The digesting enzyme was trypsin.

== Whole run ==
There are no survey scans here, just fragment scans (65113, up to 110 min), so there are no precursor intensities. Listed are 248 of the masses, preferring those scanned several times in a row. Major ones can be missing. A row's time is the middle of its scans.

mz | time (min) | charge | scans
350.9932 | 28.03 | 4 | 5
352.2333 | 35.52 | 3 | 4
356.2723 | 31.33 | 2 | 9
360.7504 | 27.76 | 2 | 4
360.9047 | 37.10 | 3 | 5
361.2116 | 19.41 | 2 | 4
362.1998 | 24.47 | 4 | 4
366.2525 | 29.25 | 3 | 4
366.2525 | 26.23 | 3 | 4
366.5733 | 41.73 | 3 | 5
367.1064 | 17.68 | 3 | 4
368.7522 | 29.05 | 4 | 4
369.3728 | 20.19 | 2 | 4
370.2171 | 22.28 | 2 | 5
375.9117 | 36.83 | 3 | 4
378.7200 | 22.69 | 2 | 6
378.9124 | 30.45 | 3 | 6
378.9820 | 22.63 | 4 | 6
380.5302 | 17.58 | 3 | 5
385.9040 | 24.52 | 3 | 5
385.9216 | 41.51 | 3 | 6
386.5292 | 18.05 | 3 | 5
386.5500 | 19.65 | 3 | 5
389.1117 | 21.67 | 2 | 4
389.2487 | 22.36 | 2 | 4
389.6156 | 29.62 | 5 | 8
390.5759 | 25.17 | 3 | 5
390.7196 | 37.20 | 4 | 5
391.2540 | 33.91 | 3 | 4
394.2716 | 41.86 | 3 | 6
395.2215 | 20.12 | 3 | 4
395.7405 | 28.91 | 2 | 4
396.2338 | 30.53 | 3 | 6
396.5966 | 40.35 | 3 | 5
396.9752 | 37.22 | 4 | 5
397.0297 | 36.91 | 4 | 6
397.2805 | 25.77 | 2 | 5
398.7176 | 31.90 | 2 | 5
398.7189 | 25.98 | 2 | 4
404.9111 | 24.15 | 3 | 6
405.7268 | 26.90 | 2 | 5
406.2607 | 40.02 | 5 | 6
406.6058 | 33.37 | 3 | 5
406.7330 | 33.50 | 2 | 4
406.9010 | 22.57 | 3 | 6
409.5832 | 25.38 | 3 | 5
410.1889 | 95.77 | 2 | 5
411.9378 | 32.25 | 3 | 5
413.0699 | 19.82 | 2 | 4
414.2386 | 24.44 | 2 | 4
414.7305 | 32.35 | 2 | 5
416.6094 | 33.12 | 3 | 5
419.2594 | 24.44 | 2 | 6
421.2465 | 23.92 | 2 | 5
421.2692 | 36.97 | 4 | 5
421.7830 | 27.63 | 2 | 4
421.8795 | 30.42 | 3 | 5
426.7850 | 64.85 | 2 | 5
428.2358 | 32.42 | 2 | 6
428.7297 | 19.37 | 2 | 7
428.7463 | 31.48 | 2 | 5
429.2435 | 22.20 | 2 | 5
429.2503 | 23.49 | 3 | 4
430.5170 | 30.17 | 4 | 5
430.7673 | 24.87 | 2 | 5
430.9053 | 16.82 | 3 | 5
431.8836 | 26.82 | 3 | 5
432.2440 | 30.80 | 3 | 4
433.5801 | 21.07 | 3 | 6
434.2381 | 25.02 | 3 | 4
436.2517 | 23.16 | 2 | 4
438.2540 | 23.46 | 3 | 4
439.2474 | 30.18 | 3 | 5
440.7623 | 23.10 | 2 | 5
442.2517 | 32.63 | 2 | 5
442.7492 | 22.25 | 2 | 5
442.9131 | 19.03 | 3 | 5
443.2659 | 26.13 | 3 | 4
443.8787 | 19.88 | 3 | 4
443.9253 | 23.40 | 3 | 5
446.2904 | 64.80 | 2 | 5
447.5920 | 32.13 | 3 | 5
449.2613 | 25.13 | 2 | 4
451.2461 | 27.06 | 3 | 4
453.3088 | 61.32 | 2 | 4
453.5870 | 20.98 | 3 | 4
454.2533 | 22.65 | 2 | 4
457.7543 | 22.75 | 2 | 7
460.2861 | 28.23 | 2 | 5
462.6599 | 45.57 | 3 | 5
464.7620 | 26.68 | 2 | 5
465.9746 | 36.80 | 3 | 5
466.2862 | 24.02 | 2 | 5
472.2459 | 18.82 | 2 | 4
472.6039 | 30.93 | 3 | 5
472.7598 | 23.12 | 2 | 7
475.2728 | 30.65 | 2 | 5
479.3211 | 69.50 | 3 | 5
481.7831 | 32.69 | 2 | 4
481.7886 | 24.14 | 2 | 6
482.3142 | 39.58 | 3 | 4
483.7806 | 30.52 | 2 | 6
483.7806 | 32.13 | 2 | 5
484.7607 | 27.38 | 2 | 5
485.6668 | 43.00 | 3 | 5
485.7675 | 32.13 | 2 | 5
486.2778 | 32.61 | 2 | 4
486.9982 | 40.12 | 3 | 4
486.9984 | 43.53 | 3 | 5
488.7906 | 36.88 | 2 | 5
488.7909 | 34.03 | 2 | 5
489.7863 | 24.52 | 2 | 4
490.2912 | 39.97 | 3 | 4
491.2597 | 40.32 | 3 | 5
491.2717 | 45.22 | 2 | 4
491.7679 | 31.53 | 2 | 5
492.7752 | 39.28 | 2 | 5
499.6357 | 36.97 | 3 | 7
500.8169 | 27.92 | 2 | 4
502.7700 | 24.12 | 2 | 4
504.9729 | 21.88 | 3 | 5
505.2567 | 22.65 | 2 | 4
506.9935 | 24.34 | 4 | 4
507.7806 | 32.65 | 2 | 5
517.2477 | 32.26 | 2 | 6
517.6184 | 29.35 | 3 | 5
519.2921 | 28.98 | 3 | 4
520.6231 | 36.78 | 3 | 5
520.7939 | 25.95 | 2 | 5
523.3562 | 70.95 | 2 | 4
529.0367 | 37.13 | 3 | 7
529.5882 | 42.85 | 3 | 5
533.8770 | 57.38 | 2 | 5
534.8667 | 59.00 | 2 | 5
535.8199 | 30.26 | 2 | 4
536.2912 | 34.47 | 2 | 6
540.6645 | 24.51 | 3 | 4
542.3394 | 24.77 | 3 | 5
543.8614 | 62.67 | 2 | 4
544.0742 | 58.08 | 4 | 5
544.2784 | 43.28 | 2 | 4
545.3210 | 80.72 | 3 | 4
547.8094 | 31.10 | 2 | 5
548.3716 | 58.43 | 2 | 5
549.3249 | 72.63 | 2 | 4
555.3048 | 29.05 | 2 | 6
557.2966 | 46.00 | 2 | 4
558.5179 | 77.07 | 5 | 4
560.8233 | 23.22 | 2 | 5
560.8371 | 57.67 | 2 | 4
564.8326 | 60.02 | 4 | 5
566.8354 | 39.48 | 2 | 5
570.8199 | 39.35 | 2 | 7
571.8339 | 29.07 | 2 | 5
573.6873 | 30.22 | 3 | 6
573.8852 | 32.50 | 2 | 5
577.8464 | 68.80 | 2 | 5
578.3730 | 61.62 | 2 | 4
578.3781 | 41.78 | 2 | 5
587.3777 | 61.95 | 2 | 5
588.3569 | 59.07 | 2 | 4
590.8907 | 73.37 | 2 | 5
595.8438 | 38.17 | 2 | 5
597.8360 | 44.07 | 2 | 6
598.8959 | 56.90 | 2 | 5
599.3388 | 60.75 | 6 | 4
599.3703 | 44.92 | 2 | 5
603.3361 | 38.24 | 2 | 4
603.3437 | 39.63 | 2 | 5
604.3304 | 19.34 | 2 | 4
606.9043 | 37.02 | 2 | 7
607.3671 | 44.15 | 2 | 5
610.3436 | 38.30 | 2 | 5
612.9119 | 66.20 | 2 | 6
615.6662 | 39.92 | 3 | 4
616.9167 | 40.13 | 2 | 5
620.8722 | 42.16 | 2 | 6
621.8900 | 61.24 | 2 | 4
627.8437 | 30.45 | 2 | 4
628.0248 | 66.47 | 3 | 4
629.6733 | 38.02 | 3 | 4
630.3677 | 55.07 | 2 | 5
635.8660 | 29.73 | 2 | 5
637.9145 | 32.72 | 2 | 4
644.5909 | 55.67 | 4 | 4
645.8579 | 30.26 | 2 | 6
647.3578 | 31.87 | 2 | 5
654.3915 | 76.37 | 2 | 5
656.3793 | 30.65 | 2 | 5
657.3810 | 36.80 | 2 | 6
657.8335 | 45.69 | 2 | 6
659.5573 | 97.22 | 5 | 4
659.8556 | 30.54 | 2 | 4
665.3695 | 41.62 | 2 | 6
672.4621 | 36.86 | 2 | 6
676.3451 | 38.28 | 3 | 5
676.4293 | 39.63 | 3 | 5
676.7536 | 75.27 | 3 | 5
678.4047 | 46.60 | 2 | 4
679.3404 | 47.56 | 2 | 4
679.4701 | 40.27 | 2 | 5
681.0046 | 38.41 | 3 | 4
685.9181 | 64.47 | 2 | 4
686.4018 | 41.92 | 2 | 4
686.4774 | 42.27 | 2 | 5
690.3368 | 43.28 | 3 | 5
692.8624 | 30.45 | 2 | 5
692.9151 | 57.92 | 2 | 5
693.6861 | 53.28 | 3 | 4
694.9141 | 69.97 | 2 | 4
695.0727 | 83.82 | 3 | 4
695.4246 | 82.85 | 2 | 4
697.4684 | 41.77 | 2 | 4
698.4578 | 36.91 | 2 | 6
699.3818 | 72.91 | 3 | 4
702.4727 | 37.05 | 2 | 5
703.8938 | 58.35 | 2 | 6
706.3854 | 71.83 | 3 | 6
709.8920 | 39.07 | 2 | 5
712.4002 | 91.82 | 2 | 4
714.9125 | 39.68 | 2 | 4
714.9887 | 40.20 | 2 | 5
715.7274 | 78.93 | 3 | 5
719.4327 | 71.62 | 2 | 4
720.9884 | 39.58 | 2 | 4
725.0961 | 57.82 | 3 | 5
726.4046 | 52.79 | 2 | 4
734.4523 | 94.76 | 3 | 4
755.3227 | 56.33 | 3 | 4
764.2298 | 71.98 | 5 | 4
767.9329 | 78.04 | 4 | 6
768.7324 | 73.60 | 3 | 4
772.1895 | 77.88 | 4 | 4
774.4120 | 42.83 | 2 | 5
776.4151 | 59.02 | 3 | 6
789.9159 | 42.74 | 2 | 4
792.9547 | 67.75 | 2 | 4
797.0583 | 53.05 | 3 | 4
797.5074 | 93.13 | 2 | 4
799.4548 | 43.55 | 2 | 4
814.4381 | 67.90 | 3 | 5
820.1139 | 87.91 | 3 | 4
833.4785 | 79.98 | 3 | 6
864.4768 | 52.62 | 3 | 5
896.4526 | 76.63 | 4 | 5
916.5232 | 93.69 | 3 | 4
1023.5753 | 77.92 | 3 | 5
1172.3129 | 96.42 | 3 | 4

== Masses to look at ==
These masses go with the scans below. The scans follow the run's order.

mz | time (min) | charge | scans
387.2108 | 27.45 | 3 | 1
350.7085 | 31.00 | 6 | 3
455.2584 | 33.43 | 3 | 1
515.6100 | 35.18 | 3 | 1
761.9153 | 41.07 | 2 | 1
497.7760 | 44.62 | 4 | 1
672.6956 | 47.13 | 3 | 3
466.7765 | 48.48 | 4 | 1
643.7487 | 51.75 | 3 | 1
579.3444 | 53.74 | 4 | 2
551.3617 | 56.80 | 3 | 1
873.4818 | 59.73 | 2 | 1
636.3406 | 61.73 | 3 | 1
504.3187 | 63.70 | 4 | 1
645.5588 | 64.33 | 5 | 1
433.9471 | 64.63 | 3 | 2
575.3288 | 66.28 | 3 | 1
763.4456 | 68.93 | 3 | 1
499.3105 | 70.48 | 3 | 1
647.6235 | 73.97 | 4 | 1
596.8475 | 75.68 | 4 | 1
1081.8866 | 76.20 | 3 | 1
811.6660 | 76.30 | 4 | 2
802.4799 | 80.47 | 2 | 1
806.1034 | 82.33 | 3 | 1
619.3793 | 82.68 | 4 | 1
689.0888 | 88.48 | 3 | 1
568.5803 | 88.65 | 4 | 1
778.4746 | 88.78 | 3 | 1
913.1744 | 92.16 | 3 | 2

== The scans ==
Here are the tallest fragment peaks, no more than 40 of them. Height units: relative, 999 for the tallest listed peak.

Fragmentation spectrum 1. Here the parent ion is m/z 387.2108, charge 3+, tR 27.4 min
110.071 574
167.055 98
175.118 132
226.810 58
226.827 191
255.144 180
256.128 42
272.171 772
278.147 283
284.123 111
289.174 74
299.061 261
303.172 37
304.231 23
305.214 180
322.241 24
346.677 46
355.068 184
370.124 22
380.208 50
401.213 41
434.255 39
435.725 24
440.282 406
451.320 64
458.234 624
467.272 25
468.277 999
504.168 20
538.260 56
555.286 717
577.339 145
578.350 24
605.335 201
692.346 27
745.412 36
Identified fragments:
ion	m/z
immonium H	110.07
y_1	175.12
y_2-NH3	255.14
y_2	272.17
y_5++	278.15
PGE internal	284.12
b_2++	303.17
intact tag	305.21
y_6++	346.68
b_4++	380.21
y_3	401.21
b_5-H2O++	435.73
a_1	440.28
y_4	458.23
b_1	468.28
y_5-NH3	538.26
y_5	555.29
a_2	577.34
b_2	605.34
y_6	692.35
Best match: [TMTpro]-YHPGEPR
Estimated confidence: 0.99
Lower-ranked matches: none

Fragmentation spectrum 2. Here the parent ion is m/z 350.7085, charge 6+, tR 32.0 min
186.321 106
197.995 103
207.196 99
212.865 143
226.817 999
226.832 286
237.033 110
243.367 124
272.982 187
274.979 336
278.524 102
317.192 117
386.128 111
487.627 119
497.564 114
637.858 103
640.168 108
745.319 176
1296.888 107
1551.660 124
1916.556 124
Identified fragments: nothing assigned
Best match: unassigned

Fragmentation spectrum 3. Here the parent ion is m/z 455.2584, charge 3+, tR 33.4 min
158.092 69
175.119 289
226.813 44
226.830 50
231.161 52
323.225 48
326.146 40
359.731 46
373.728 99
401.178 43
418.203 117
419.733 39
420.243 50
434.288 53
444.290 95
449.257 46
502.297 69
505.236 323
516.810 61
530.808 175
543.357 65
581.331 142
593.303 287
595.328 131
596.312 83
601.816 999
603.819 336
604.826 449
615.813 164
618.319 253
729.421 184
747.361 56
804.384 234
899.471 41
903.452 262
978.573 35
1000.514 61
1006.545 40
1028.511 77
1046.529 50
Identified fragments:
ion	m/z
y_1-NH3	158.09
y_1	175.12
b_1++	231.16
b_4++	373.73
y_4-NH3	401.18
y_4	418.20
precursor-H2O+++	449.26
b_7++	502.30
y_5	505.24
b_8++	530.81
b_2-NH3	543.36
b_9++	595.33
y_6	618.32
b_4-NH3	729.42
y_7	747.36
y_8	804.38
y_9	903.45
Best match: [TMTpro]-RVGELSGGER
Estimated confidence: 0.99
Lower-ranked matches: none

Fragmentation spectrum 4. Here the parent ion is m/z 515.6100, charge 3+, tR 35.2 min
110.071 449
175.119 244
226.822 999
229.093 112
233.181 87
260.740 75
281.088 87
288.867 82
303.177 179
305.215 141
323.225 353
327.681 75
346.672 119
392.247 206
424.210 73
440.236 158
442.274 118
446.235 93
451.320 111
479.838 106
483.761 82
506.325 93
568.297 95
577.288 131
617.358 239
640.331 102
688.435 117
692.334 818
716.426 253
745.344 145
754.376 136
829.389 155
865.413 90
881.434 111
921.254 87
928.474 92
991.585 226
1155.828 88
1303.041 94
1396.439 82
Identified fragments:
ion	m/z
immonium H	110.07
y_1	175.12
y_3	303.18
intact tag	305.22
y_6++	346.67
b_1	392.25
y_10++	577.29
b_3	617.36
a_4	688.44
y_6	692.33
b_4	716.43
y_7	829.39
y_8	928.47
Best match: [TMTpro]-SPQVHPYEAGR
Estimated confidence: 0.99
Lower-ranked matches: none

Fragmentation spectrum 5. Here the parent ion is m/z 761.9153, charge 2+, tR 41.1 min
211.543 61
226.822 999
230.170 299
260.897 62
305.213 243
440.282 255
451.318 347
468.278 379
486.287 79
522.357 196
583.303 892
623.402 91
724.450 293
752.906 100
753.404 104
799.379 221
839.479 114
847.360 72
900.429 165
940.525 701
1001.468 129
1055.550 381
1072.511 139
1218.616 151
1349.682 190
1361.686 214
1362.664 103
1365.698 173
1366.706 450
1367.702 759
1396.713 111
Identified fragments:
ion	m/z
intact tag	305.21
a_1	440.28
y_1	451.32
b_1	468.28
y_2	522.36
b_2	583.30
y_3	623.40
y_4	724.45
precursor-H2O++	752.91
precursor-NH3++	753.40
b_4	799.38
y_5	839.48
b_5	900.43
y_6	940.53
b_6	1001.47
y_7	1055.55
b_7	1072.51
Best match: [TMTpro]-YN[Deamidated]TDTTAK[TMTpro]
Estimated confidence: 0.99
Lower-ranked matches: none

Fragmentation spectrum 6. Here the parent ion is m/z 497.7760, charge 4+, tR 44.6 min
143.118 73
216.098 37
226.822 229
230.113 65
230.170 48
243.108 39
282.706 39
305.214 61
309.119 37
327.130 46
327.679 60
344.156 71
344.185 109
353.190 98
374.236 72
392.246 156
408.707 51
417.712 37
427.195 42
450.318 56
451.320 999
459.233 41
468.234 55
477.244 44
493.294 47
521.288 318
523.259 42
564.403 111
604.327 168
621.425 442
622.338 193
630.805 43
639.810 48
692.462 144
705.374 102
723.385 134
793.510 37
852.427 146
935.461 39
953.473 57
Identified fragments:
ion	m/z
NT internal	216.10
TQ internal	230.11
QN internal	243.11
y_2++	282.71
intact tag	305.21
TQN internal	344.16
b_1	392.25
y_1	451.32
a_2	493.29
b_2	521.29
y_2	564.40
b_3-H2O	604.33
y_3	621.43
b_3	622.34
y_4	692.46
b_4-H2O	705.37
b_4	723.39
y_5	793.51
b_5	852.43
b_6-H2O	935.46
b_6	953.47
Best match: [TMTpro]-SETTETQNTAGLK[TMTpro]
Estimated confidence: 0.99
Lower-ranked matches: none

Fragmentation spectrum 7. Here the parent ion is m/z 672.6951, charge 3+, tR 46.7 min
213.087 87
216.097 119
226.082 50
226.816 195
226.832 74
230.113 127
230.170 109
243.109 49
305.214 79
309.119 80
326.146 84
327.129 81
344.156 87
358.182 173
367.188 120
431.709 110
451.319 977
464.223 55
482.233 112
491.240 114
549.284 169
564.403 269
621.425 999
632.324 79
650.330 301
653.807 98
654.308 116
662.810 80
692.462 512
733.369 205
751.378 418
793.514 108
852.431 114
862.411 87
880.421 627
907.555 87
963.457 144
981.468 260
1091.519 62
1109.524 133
Against scan 6, the neutral mass is about 27.99 Da heavier. Shared peaks include that scan's y_1, y_2, y_3, y_4 and y_5. Moved by the same mass: that scan's b_2 to 549.28, b_3 to 650.33, b_4 to 751.38, b_5 to 880.42, b_6 to 981.47.
Identified fragments:
ion	m/z
NT internal	216.10
TQ internal	230.11
QN internal	243.11
intact tag	305.21
TQN-H2O internal	326.15
TQN internal	344.16
y_1	451.32
b_2	549.28
y_2	564.40
y_3	621.43
b_3-H2O	632.32
b_3	650.33
y_4	692.46
b_4-H2O	733.37
b_4	751.38
y_5	793.51
a_5	852.43
b_5-H2O	862.41
b_5	880.42
y_6	907.56
b_6-H2O	963.46
b_6	981.47
b_7-H2O	1091.52
b_7	1109.52
Best match: [TMTpro]-S[Formyl]ETTETQNTAGLK[TMTpro]
Estimated confidence: 0.85
Lower-ranked matches: none

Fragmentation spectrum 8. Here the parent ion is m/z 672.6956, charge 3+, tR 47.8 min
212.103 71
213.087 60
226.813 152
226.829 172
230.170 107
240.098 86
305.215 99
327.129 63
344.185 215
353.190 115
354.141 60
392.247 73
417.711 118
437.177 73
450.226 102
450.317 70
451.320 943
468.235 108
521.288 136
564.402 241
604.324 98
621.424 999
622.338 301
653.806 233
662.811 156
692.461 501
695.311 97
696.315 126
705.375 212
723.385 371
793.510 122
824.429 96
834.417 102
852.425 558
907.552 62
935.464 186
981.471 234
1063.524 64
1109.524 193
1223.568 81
Same precursor as scan 7. A modification may sit on another residue here, which would move the fragments between the two sites. Recurring here: that scan's b_6, b_7, y_1, y_2, y_3, y_4, y_5 and y_6.
Identified fragments:
ion	m/z
intact tag	305.22
b_1	392.25
y_1	451.32
b_2	521.29
y_2	564.40
b_3-H2O	604.32
y_3	621.42
b_3	622.34
y_4	692.46
b_4-H2O	705.38
b_4	723.39
y_5	793.51
a_5	824.43
b_5-H2O	834.42
b_5	852.43
y_6	907.55
b_6	981.47
b_7	1109.52
b_8	1223.57
Best match: [TMTpro]-SETTET[Formyl]QNTAGLK[TMTpro]
Estimated confidence: 0.90
Lower-ranked matches: none

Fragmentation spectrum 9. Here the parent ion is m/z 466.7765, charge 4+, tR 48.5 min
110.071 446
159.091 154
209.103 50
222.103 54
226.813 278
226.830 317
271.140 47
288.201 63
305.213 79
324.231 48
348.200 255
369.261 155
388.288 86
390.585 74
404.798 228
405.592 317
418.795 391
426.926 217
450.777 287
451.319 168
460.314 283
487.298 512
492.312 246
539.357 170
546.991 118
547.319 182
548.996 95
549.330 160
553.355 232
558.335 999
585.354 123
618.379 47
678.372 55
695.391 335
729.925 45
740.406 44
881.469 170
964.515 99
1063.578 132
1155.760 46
Identified fragments:
ion	m/z
immonium H	110.07
immonium W	159.09
HA internal	209.10
AAQ internal	271.14
y_2	288.20
intact tag	305.21
y_6++	348.20
b_1++	369.26
b_2++	418.80
precursor-CH4SO++++	450.78
y_4	487.30
b_3++	492.31
y_5	558.34
b_4++	585.35
y_6-NH3	678.37
y_6	695.39
y_7	881.47
y_8-CH4SO	964.52
y_9-CH4SO	1063.58
Best match: [TMTpro]-K[TMTpro]VM[Oxidation]WHAAQIR
Estimated confidence: 0.99
Lower-ranked matches: none

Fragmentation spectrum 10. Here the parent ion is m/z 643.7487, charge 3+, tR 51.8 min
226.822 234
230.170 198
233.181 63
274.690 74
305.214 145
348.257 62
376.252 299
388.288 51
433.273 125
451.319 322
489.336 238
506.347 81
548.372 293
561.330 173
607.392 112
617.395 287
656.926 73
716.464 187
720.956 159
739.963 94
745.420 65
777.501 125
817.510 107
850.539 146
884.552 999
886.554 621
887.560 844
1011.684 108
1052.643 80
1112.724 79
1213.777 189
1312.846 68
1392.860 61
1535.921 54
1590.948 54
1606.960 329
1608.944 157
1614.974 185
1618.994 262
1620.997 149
Identified fragments:
ion	m/z
intact tag	305.21
a_1	348.26
b_1	376.25
y_1	451.32
b_2	489.34
y_4++	506.35
y_6++	607.39
b_3	617.40
y_7++	656.93
b_4	716.46
y_8++	720.96
b_9++	739.96
y_9++	777.50
b_5	817.51
y_4	1011.68
y_5	1112.72
y_6	1213.78
y_7	1312.85
Best match: [TMTpro]-AIQVTTGAK[TMTpro]K[TMTpro]
Estimated confidence: 0.99
Lower-ranked matches: none

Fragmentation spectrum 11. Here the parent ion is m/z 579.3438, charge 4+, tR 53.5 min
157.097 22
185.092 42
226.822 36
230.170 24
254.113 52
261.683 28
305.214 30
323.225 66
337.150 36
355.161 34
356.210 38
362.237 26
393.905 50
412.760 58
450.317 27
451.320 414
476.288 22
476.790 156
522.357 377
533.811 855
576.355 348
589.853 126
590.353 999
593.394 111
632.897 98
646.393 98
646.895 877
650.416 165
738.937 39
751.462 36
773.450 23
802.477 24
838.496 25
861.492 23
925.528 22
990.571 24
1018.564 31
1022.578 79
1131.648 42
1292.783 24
Identified fragments: nothing assigned
Best match: no peptide assigned

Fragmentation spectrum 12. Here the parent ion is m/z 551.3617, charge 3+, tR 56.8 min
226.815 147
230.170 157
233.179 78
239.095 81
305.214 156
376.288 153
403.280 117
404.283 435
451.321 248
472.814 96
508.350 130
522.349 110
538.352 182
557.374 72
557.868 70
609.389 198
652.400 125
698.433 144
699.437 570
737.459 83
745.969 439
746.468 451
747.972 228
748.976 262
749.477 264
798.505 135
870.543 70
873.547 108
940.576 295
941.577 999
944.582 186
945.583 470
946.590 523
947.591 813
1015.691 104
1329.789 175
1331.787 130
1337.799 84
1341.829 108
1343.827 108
Identified fragments:
ion	m/z
intact tag	305.21
y_1	451.32
b_6++	472.81
b_7++	522.35
y_2	538.35
b_2-NH3	557.37
b_8++	557.87
y_3	609.39
y_7-H2O	947.59
Best match: [TMTpro]-RILVTGVASK[TMTpro]
Estimated confidence: 0.90
Lower-ranked matches: none

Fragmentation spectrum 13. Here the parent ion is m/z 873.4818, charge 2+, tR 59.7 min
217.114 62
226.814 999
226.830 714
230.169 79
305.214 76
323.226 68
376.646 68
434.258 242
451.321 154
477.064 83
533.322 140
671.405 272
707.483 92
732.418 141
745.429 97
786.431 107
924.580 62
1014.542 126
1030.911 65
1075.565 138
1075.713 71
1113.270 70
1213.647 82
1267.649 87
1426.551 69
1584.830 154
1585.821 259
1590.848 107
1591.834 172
Identified fragments:
ion	m/z
intact tag	305.21
b_1	434.26
y_1	451.32
b_2	533.32
y_3	671.41
b_5	732.42
y_4	786.43
y_6	1014.54
b_8	1075.57
y_9	1213.65
Best match: [TMTpro]-EVGAALDDGYK[TMTpro]
Estimated confidence: 0.99
Lower-ranked matches: none

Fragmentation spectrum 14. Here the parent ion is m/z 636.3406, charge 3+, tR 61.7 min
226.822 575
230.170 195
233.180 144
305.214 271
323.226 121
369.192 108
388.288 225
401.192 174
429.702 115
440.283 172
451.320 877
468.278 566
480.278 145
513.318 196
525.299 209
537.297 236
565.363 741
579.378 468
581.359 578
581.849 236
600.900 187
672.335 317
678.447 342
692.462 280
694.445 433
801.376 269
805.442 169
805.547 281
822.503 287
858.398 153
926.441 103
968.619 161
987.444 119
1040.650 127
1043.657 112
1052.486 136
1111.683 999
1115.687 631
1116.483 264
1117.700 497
Identified fragments:
ion	m/z
intact tag	305.21
a_1	440.28
y_1	451.32
b_1	468.28
b_2	525.30
y_2	565.36
b_3	672.34
y_3	678.45
b_4	801.38
b_5	858.40
b_6	987.44
b_7-CH4SO	1052.49
b_7	1116.48
Best match: [TMTpro]-YGM[Oxidation]EGEEILNK[TMTpro]
Estimated confidence: 0.99
Lower-ranked matches: none

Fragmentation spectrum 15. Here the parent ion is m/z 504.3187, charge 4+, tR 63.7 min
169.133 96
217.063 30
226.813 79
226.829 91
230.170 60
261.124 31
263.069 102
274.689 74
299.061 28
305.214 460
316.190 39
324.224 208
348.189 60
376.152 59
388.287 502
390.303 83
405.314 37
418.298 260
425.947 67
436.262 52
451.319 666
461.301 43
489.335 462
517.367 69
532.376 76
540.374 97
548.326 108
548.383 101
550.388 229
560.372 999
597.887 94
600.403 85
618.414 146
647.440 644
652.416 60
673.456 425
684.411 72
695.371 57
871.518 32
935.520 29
Identified fragments:
ion	m/z
LM[Oxidation] internal	261.12
M[Oxidation]D internal	263.07
intact tag	305.21
y_3++	324.22
LM[Oxidation]D internal	376.15
a_1	390.30
b_1	418.30
y_1	451.32
b_2	489.34
a_3	532.38
y_4++	540.37
y_2	550.39
b_3	560.37
y_5++	597.89
y_3	647.44
b_4	673.46
b_7++	684.41
M[Oxidation]DK[TMTpro] internal	695.37
b_6-CH4SO	871.52
b_6	935.52
Best match: [TMTpro]-IAALM[Oxidation]DK[TMTpro]PVK[TMTpro]
Estimated confidence: 0.99
Lower-ranked matches: none

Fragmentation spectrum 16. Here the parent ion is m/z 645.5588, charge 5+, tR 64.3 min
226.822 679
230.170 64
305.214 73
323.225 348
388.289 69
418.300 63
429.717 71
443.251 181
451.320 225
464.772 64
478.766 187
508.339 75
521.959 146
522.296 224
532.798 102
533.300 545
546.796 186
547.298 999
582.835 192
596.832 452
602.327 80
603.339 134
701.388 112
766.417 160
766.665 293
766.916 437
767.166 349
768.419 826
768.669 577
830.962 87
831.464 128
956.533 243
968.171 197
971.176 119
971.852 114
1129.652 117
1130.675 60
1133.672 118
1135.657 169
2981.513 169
Identified fragments: nothing assigned
Best match: no confident match

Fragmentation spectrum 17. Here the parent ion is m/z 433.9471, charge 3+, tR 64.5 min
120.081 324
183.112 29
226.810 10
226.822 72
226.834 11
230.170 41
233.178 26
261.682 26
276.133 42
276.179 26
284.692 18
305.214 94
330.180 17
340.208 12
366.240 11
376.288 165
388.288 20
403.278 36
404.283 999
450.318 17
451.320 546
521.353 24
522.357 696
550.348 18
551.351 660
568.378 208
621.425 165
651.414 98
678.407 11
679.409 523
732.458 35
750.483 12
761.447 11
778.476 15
Identified fragments:
ion	m/z
immonium F	120.08
y_2++	261.68
intact tag	305.21
y_1	451.32
y_2	522.36
y_3	621.43
a_4	651.41
b_4	679.41
a_5	750.48
b_5	778.48
Best match: [TMTpro]-GFAVVAK[TMTpro]
Estimated confidence: 0.35
Lower-ranked matches: none

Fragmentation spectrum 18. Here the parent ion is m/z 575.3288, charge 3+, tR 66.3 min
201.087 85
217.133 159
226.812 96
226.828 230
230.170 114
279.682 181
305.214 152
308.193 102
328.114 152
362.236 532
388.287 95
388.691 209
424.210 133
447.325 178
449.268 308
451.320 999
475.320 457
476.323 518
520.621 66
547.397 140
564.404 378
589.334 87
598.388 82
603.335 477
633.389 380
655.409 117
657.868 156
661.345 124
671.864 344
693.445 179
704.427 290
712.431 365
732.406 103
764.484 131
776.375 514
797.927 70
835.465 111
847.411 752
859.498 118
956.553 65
Identified fragments:
ion	m/z
AE internal	201.09
intact tag	305.21
PDD internal	328.11
b_1	362.24
b_2	449.27
y_1	451.32
y_2	564.40
b_4	661.35
y_3	693.45
y_4	764.48
b_5	776.38
b_6	847.41
Best match: [TMTpro]-GSPDDALAEIK[TMTpro]
Estimated confidence: 0.99
Lower-ranked matches: none
Another precursor seems to contribute: [TMTpro]-GITGAMVDRHPFGGFK[TMTpro] (4+), giving b_2 475.32, y_2 598.39, b_4 633.39, y_3 655.41, b_5 704.43, y_4 712.43, b_6 835.47, y_5 859.50, y_6 956.55

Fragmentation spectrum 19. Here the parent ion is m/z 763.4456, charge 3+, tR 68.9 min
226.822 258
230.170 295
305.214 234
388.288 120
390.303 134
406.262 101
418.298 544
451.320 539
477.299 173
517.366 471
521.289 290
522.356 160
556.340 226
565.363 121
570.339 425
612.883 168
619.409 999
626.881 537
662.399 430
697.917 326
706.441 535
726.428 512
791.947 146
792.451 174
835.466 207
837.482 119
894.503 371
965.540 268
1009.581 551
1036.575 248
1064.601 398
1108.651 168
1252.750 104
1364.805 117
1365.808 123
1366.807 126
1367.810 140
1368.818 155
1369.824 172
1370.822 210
Identified fragments:
ion	m/z
intact tag	305.21
b_1	406.26
y_1	451.32
b_3++	477.30
b_2	521.29
y_2	522.36
b_4++	570.34
y_3	619.41
b_5++	626.88
b_6++	662.40
b_7++	697.92
y_4	706.44
b_8++	726.43
b_9++	791.95
b_9++ M+1	792.45
b_10++	835.47
y_5	837.48
y_6	894.50
y_7	965.54
y_8	1036.58
b_5	1252.75
Best match: [TMTpro]-TDK[TMTpro]WLAAGMSPAK[TMTpro]
Estimated confidence: 0.99
Lower-ranked matches: none

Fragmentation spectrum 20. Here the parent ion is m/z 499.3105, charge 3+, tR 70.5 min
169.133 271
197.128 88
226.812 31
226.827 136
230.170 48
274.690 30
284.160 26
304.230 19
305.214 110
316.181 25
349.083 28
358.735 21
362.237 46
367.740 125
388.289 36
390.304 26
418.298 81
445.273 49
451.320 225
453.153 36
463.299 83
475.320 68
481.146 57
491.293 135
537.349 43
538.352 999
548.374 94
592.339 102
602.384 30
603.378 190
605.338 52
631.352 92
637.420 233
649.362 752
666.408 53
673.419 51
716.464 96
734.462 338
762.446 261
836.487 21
Identified fragments:
ion	m/z
PV-CO internal	169.13
PV internal	197.13
PVS internal	284.16
intact tag	305.21
y_4-H2O++	358.74
y_4++	367.74
y_1	451.32
a_1	463.30
b_1	491.29
y_2	538.35
b_2	592.34
b_3-H2O	631.35
y_3	637.42
b_3	649.36
y_4-H2O	716.46
b_4	762.45
Best match: [TMTpro]-WTGIPVSK[TMTpro]
Estimated confidence: 0.99
Lower-ranked matches: none

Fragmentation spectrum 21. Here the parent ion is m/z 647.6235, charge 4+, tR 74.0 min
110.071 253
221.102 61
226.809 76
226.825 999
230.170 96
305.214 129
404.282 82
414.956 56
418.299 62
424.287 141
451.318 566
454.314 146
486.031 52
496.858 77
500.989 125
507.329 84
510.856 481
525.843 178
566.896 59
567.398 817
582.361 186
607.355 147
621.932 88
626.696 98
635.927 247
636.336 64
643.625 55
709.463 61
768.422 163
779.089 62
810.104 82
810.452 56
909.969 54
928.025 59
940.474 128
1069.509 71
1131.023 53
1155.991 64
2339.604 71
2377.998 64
Identified fragments:
ion	m/z
immonium H	110.07
intact tag	305.21
b_1	418.30
b_6+++	424.29
y_1	451.32
b_3++	454.31
b_4++	510.86
b_5++	567.40
y_2	582.36
b_11+++	607.36
b_6++	635.93
b_7++	709.46
y_4	768.42
y_6	940.47
y_7	1069.51
Best match: [TMTpro]-LK[TMTpro]GIIHFTEGDGEMK[TMTpro]
Estimated confidence: 0.99
Lower-ranked matches: none

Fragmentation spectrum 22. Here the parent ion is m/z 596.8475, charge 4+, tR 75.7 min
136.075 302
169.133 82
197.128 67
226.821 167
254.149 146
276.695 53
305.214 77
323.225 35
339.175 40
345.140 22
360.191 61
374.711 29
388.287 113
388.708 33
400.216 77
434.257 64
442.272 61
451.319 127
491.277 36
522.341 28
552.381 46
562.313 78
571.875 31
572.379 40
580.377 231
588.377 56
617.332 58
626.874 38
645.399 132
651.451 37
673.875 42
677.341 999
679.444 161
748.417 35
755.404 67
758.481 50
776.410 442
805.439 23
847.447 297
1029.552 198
Identified fragments:
ion	m/z
immonium Y	136.08
intact tag	305.21
TEN internal	345.14
PVY internal	360.19
y_1	451.32
a_2	552.38
b_2	580.38
y_2	588.38
y_8++	617.33
y_3	645.40
a_3	651.45
y_9++	673.88
b_3	679.44
y_10++	755.40
y_4	758.48
b_11-NH3++	805.44
Best match: K[TMTpro]FVPVYITENMIGHK[TMTpro]
Estimated confidence: 0.85
Lower-ranked matches: [TMTpro]-KFVPVYITENMIGHK[TMTpro] (0.15)
Localization is not certain.

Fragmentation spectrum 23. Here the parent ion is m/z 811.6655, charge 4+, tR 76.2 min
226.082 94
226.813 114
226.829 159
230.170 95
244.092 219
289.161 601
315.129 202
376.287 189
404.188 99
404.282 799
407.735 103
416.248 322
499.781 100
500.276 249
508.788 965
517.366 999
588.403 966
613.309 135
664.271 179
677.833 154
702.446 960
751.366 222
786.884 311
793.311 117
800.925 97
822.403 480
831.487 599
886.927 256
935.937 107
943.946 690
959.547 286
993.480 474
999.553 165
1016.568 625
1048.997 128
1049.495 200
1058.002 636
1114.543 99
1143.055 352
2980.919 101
Identified fragments:
ion	m/z
NE-H2O internal	226.08
NE internal	244.09
y_2	289.16
ANE internal	315.13
a_1	376.29
y_3	404.19
b_1	404.28
b_2	517.37
b_3	588.40
y_7++	613.31
y_5	664.27
y_8++	677.83
b_4	702.45
y_9++	751.37
y_10++	786.88
y_6	793.31
y_11++	822.40
b_5	831.49
y_12++	886.93
y_13++	943.95
b_6	959.55
y_14++	993.48
b_7	1016.57
y_15-H2O++	1049.00
y_15-NH3++	1049.50
y_15++	1058.00
y_16++	1114.54
y_17++	1143.06
Best match: [TMTpro]-VIANEQGIEVNEAAFEK[TMTpro]EMEDNR
Estimated confidence: 0.99
Lower-ranked matches: none

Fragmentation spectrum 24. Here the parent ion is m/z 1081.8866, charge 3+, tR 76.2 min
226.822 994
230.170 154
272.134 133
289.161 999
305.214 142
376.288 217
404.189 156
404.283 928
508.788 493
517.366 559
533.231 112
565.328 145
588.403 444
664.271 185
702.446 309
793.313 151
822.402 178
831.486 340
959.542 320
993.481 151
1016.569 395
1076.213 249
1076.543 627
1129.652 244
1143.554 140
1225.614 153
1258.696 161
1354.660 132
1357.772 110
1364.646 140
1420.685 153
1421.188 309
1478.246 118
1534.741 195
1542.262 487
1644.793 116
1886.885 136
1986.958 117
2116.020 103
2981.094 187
Same neutral mass as scan 23, in a different charge state and at about the same time. Shared peaks include scan 23's b_6, b_7, y_2, y_3, y_5, y_6, y_11++ and y_14++.
Identified fragments:
ion	m/z
y_2-NH3	272.13
y_2	289.16
intact tag	305.21
a_1	376.29
y_3	404.19
b_1	404.28
b_2	517.37
y_4	533.23
b_3	588.40
y_5	664.27
b_4	702.45
y_6	793.31
y_11++	822.40
b_5	831.49
b_6	959.54
y_14++	993.48
b_7	1016.57
precursor-NH3+++	1076.21
precursor-NH3+++ M+1	1076.54
b_8	1129.65
y_7	1225.61
b_9	1258.70
y_8	1354.66
b_10	1357.77
y_22++	1420.69
y_22++ M+1	1421.19
b_21++	1478.25
y_13	1886.89
Best match: [TMTpro]-VIANEQGIEVNEAAFEK[TMTpro]EMEDNR
Estimated confidence: 0.99
Lower-ranked matches: none

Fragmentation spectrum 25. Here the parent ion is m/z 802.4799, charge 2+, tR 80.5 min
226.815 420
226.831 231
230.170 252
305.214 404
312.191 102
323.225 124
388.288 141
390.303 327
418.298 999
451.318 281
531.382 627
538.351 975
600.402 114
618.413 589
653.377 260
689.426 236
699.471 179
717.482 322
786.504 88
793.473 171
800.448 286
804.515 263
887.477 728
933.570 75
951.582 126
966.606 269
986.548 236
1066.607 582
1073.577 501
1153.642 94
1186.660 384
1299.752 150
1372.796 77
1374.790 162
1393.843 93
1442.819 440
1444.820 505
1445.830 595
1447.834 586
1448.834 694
Identified fragments:
ion	m/z
intact tag	305.21
a_1	390.30
b_1	418.30
y_1	451.32
b_2	531.38
y_2	538.35
b_3-H2O	600.40
b_3	618.41
y_3	653.38
b_4-H2O	699.47
b_4	717.48
b_5-H2O	786.50
precursor-H2O++	793.47
y_4	800.45
b_5	804.52
y_5	887.48
b_6-H2O	933.57
b_6	951.58
y_6	986.55
b_7	1066.61
y_7	1073.58
b_8	1153.64
y_8	1186.66
Best match: [TMTpro]-LLSVSFDSK[TMTpro]
Estimated confidence: 0.99
Lower-ranked matches: none

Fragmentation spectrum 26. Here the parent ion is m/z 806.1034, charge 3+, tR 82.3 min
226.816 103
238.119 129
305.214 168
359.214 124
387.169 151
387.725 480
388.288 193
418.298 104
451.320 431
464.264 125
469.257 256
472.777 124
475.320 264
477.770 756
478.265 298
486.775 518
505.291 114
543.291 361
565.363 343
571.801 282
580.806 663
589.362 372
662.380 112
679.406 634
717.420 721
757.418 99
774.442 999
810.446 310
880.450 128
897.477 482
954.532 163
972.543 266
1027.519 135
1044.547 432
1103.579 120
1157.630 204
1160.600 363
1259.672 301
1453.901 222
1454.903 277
Identified fragments:
ion	m/z
intact tag	305.21
GPTM internal	387.17
y_1	451.32
b_2	475.32
y_2	565.36
b_3	589.36
y_3-NH3	662.38
y_3	679.41
b_4	717.42
b_5-NH3	757.42
b_5	774.44
y_4	810.45
y_5-NH3	880.45
y_5	897.48
b_7-H2O	954.53
b_7	972.54
y_6-NH3	1027.52
y_6	1044.55
b_8	1103.58
y_7	1157.63
b_9	1160.60
b_10	1259.67
Best match: [TMTpro]-GINQGPTMGVIFSMNNK[TMTpro]
Estimated confidence: 0.99
Lower-ranked matches: none

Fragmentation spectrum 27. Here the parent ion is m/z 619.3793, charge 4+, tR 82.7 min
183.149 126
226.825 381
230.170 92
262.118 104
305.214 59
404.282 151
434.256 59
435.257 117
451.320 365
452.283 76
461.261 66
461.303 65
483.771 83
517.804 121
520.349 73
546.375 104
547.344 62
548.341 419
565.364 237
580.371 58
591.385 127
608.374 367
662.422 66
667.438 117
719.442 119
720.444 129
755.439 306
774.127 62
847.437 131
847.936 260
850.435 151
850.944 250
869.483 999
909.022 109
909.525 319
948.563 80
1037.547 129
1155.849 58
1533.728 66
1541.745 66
Identified fragments:
ion	m/z
intact tag	305.21
b_4++	546.38
b_6++	667.44
y_15++	869.48
Best match: [TMTpro]-K[TMTpro]ILQIELAVLPDSDRR
Estimated confidence: 0.30
Lower-ranked matches: none

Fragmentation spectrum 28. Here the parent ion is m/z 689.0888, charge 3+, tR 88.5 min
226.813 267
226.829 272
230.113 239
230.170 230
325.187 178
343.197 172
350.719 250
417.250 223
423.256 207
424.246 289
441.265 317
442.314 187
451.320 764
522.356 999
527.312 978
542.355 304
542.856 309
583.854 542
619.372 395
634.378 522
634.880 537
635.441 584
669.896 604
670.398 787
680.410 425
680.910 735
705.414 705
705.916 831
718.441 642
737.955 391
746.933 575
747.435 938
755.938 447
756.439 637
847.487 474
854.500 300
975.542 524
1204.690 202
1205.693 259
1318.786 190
Identified fragments:
ion	m/z
QLT-H2O internal	325.19
QLT internal	343.20
y_1	451.32
y_2	522.36
b_3	619.37
y_3	635.44
b_4	718.44
b_5	847.49
b_6	975.54
Best match: [TMTpro]-NLSVEQLTQLIAK[TMTpro]
Estimated confidence: 0.99
Lower-ranked matches: none

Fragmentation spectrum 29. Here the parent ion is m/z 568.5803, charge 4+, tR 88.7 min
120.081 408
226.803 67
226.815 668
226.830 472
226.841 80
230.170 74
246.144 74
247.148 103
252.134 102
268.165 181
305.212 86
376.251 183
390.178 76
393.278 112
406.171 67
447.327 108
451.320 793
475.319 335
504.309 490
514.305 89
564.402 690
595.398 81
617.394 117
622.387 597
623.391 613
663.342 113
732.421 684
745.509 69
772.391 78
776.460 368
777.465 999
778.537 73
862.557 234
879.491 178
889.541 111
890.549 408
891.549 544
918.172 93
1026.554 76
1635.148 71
Identified fragments:
ion	m/z
immonium F	120.08
intact tag	305.21
b_1	376.25
FQN internal	390.18
y_1	451.32
b_2	504.31
y_2	564.40
b_3	617.39
b_4	732.42
y_4	778.54
b_5	879.49
b_6	1026.55
Best match: [TMTpro]-AQLDFFQNGPATLLK[TMTpro]
Estimated confidence: 0.99
Lower-ranked matches: none

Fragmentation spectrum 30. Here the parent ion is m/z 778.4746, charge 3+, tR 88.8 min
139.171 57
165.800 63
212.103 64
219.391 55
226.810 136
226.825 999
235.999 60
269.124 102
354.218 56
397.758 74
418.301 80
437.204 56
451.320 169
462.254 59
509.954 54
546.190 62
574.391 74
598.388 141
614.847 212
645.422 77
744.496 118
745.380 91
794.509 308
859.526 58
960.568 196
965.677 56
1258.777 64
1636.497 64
Identified fragments:
ion	m/z
PNG internal	269.12
y_4++	397.76
b_1	418.30
y_1	451.32
b_3	574.39
y_2	598.39
b_4	645.42
b_5	744.50
y_4	794.51
b_6	859.53
b_7	960.57
Best match: [TMTpro]-IGVAVDTPNGLVVPVFK[TMTpro]
Estimated confidence: 0.99
Lower-ranked matches: none

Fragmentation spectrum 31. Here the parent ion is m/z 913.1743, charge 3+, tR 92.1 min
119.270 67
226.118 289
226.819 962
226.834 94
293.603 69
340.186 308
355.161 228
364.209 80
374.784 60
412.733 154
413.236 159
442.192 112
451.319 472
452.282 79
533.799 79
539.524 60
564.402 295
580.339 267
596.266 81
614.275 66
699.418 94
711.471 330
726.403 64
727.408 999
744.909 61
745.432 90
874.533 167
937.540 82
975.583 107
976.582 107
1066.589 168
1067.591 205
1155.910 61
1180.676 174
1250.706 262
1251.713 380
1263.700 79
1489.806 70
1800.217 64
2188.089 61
Identified fragments:
ion	m/z
PQ internal	226.12
PIE internal	340.19
PQE internal	355.16
PQES internal	442.19
y_1	451.32
b_1	452.28
y_2	564.40
b_3	580.34
PQESAT internal	614.28
a_4	699.42
y_3	711.47
b_4	727.41
y_4	874.53
b_6	937.54
y_5	975.58
y_5 M+1	976.58
b_7	1066.59
b_7 M+1	1067.59
b_9	1250.71
b_9 M+1	1251.71
Best match: [TMTpro]-FGAFPIELAPQESATYFIK[TMTpro]
Estimated confidence: 0.99
Lower-ranked matches: none

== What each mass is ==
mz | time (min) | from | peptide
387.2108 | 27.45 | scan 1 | [TMTpro]-YHPGEPR
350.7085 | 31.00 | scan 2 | unknown
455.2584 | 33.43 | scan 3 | [TMTpro]-RVGELSGGER
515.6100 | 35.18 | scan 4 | [TMTpro]-SPQVHPYEAGR
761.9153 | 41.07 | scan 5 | [TMTpro]-YN[Deamidated]TDTTAK[TMTpro]
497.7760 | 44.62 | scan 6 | [TMTpro]-SETTETQNTAGLK[TMTpro]
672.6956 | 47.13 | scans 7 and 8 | [TMTpro]-SETTET[Formyl]QNTAGLK[TMTpro]
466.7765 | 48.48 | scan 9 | [TMTpro]-K[TMTpro]VM[Oxidation]WHAAQIR
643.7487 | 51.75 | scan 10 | [TMTpro]-AIQVTTGAK[TMTpro]K[TMTpro]
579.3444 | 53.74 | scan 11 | unknown
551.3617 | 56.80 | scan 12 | [TMTpro]-RILVTGVASK[TMTpro]
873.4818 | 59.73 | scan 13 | [TMTpro]-EVGAALDDGYK[TMTpro]
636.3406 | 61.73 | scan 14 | [TMTpro]-YGM[Oxidation]EGEEILNK[TMTpro]
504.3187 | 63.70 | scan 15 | [TMTpro]-IAALM[Oxidation]DK[TMTpro]PVK[TMTpro]
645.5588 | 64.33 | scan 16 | unknown
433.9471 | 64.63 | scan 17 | [TMTpro]-GFAVVAK[TMTpro] (only a guess)
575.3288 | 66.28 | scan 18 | [TMTpro]-GSPDDALAEIK[TMTpro]
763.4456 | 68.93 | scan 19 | [TMTpro]-TDK[TMTpro]WLAAGMSPAK[TMTpro]
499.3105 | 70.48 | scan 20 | [TMTpro]-WTGIPVSK[TMTpro]
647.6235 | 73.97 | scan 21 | [TMTpro]-LK[TMTpro]GIIHFTEGDGEMK[TMTpro]
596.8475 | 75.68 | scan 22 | K[TMTpro]FVPVYITENMIGHK[TMTpro] (site uncertain)
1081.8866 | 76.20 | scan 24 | [TMTpro]-VIANEQGIEVNEAAFEK[TMTpro]EMEDNR
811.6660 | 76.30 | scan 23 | [TMTpro]-VIANEQGIEVNEAAFEK[TMTpro]EMEDNR
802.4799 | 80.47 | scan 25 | [TMTpro]-LLSVSFDSK[TMTpro]
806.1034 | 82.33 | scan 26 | [TMTpro]-GINQGPTMGVIFSMNNK[TMTpro]
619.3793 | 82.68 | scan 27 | [TMTpro]-K[TMTpro]ILQIELAVLPDSDRR (only a guess)
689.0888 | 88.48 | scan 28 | [TMTpro]-NLSVEQLTQLIAK[TMTpro]
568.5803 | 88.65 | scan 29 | [TMTpro]-AQLDFFQNGPATLLK[TMTpro]
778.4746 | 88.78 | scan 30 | [TMTpro]-IGVAVDTPNGLVVPVFK[TMTpro]
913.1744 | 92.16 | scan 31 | [TMTpro]-FGAFPIELAPQESATYFIK[TMTpro]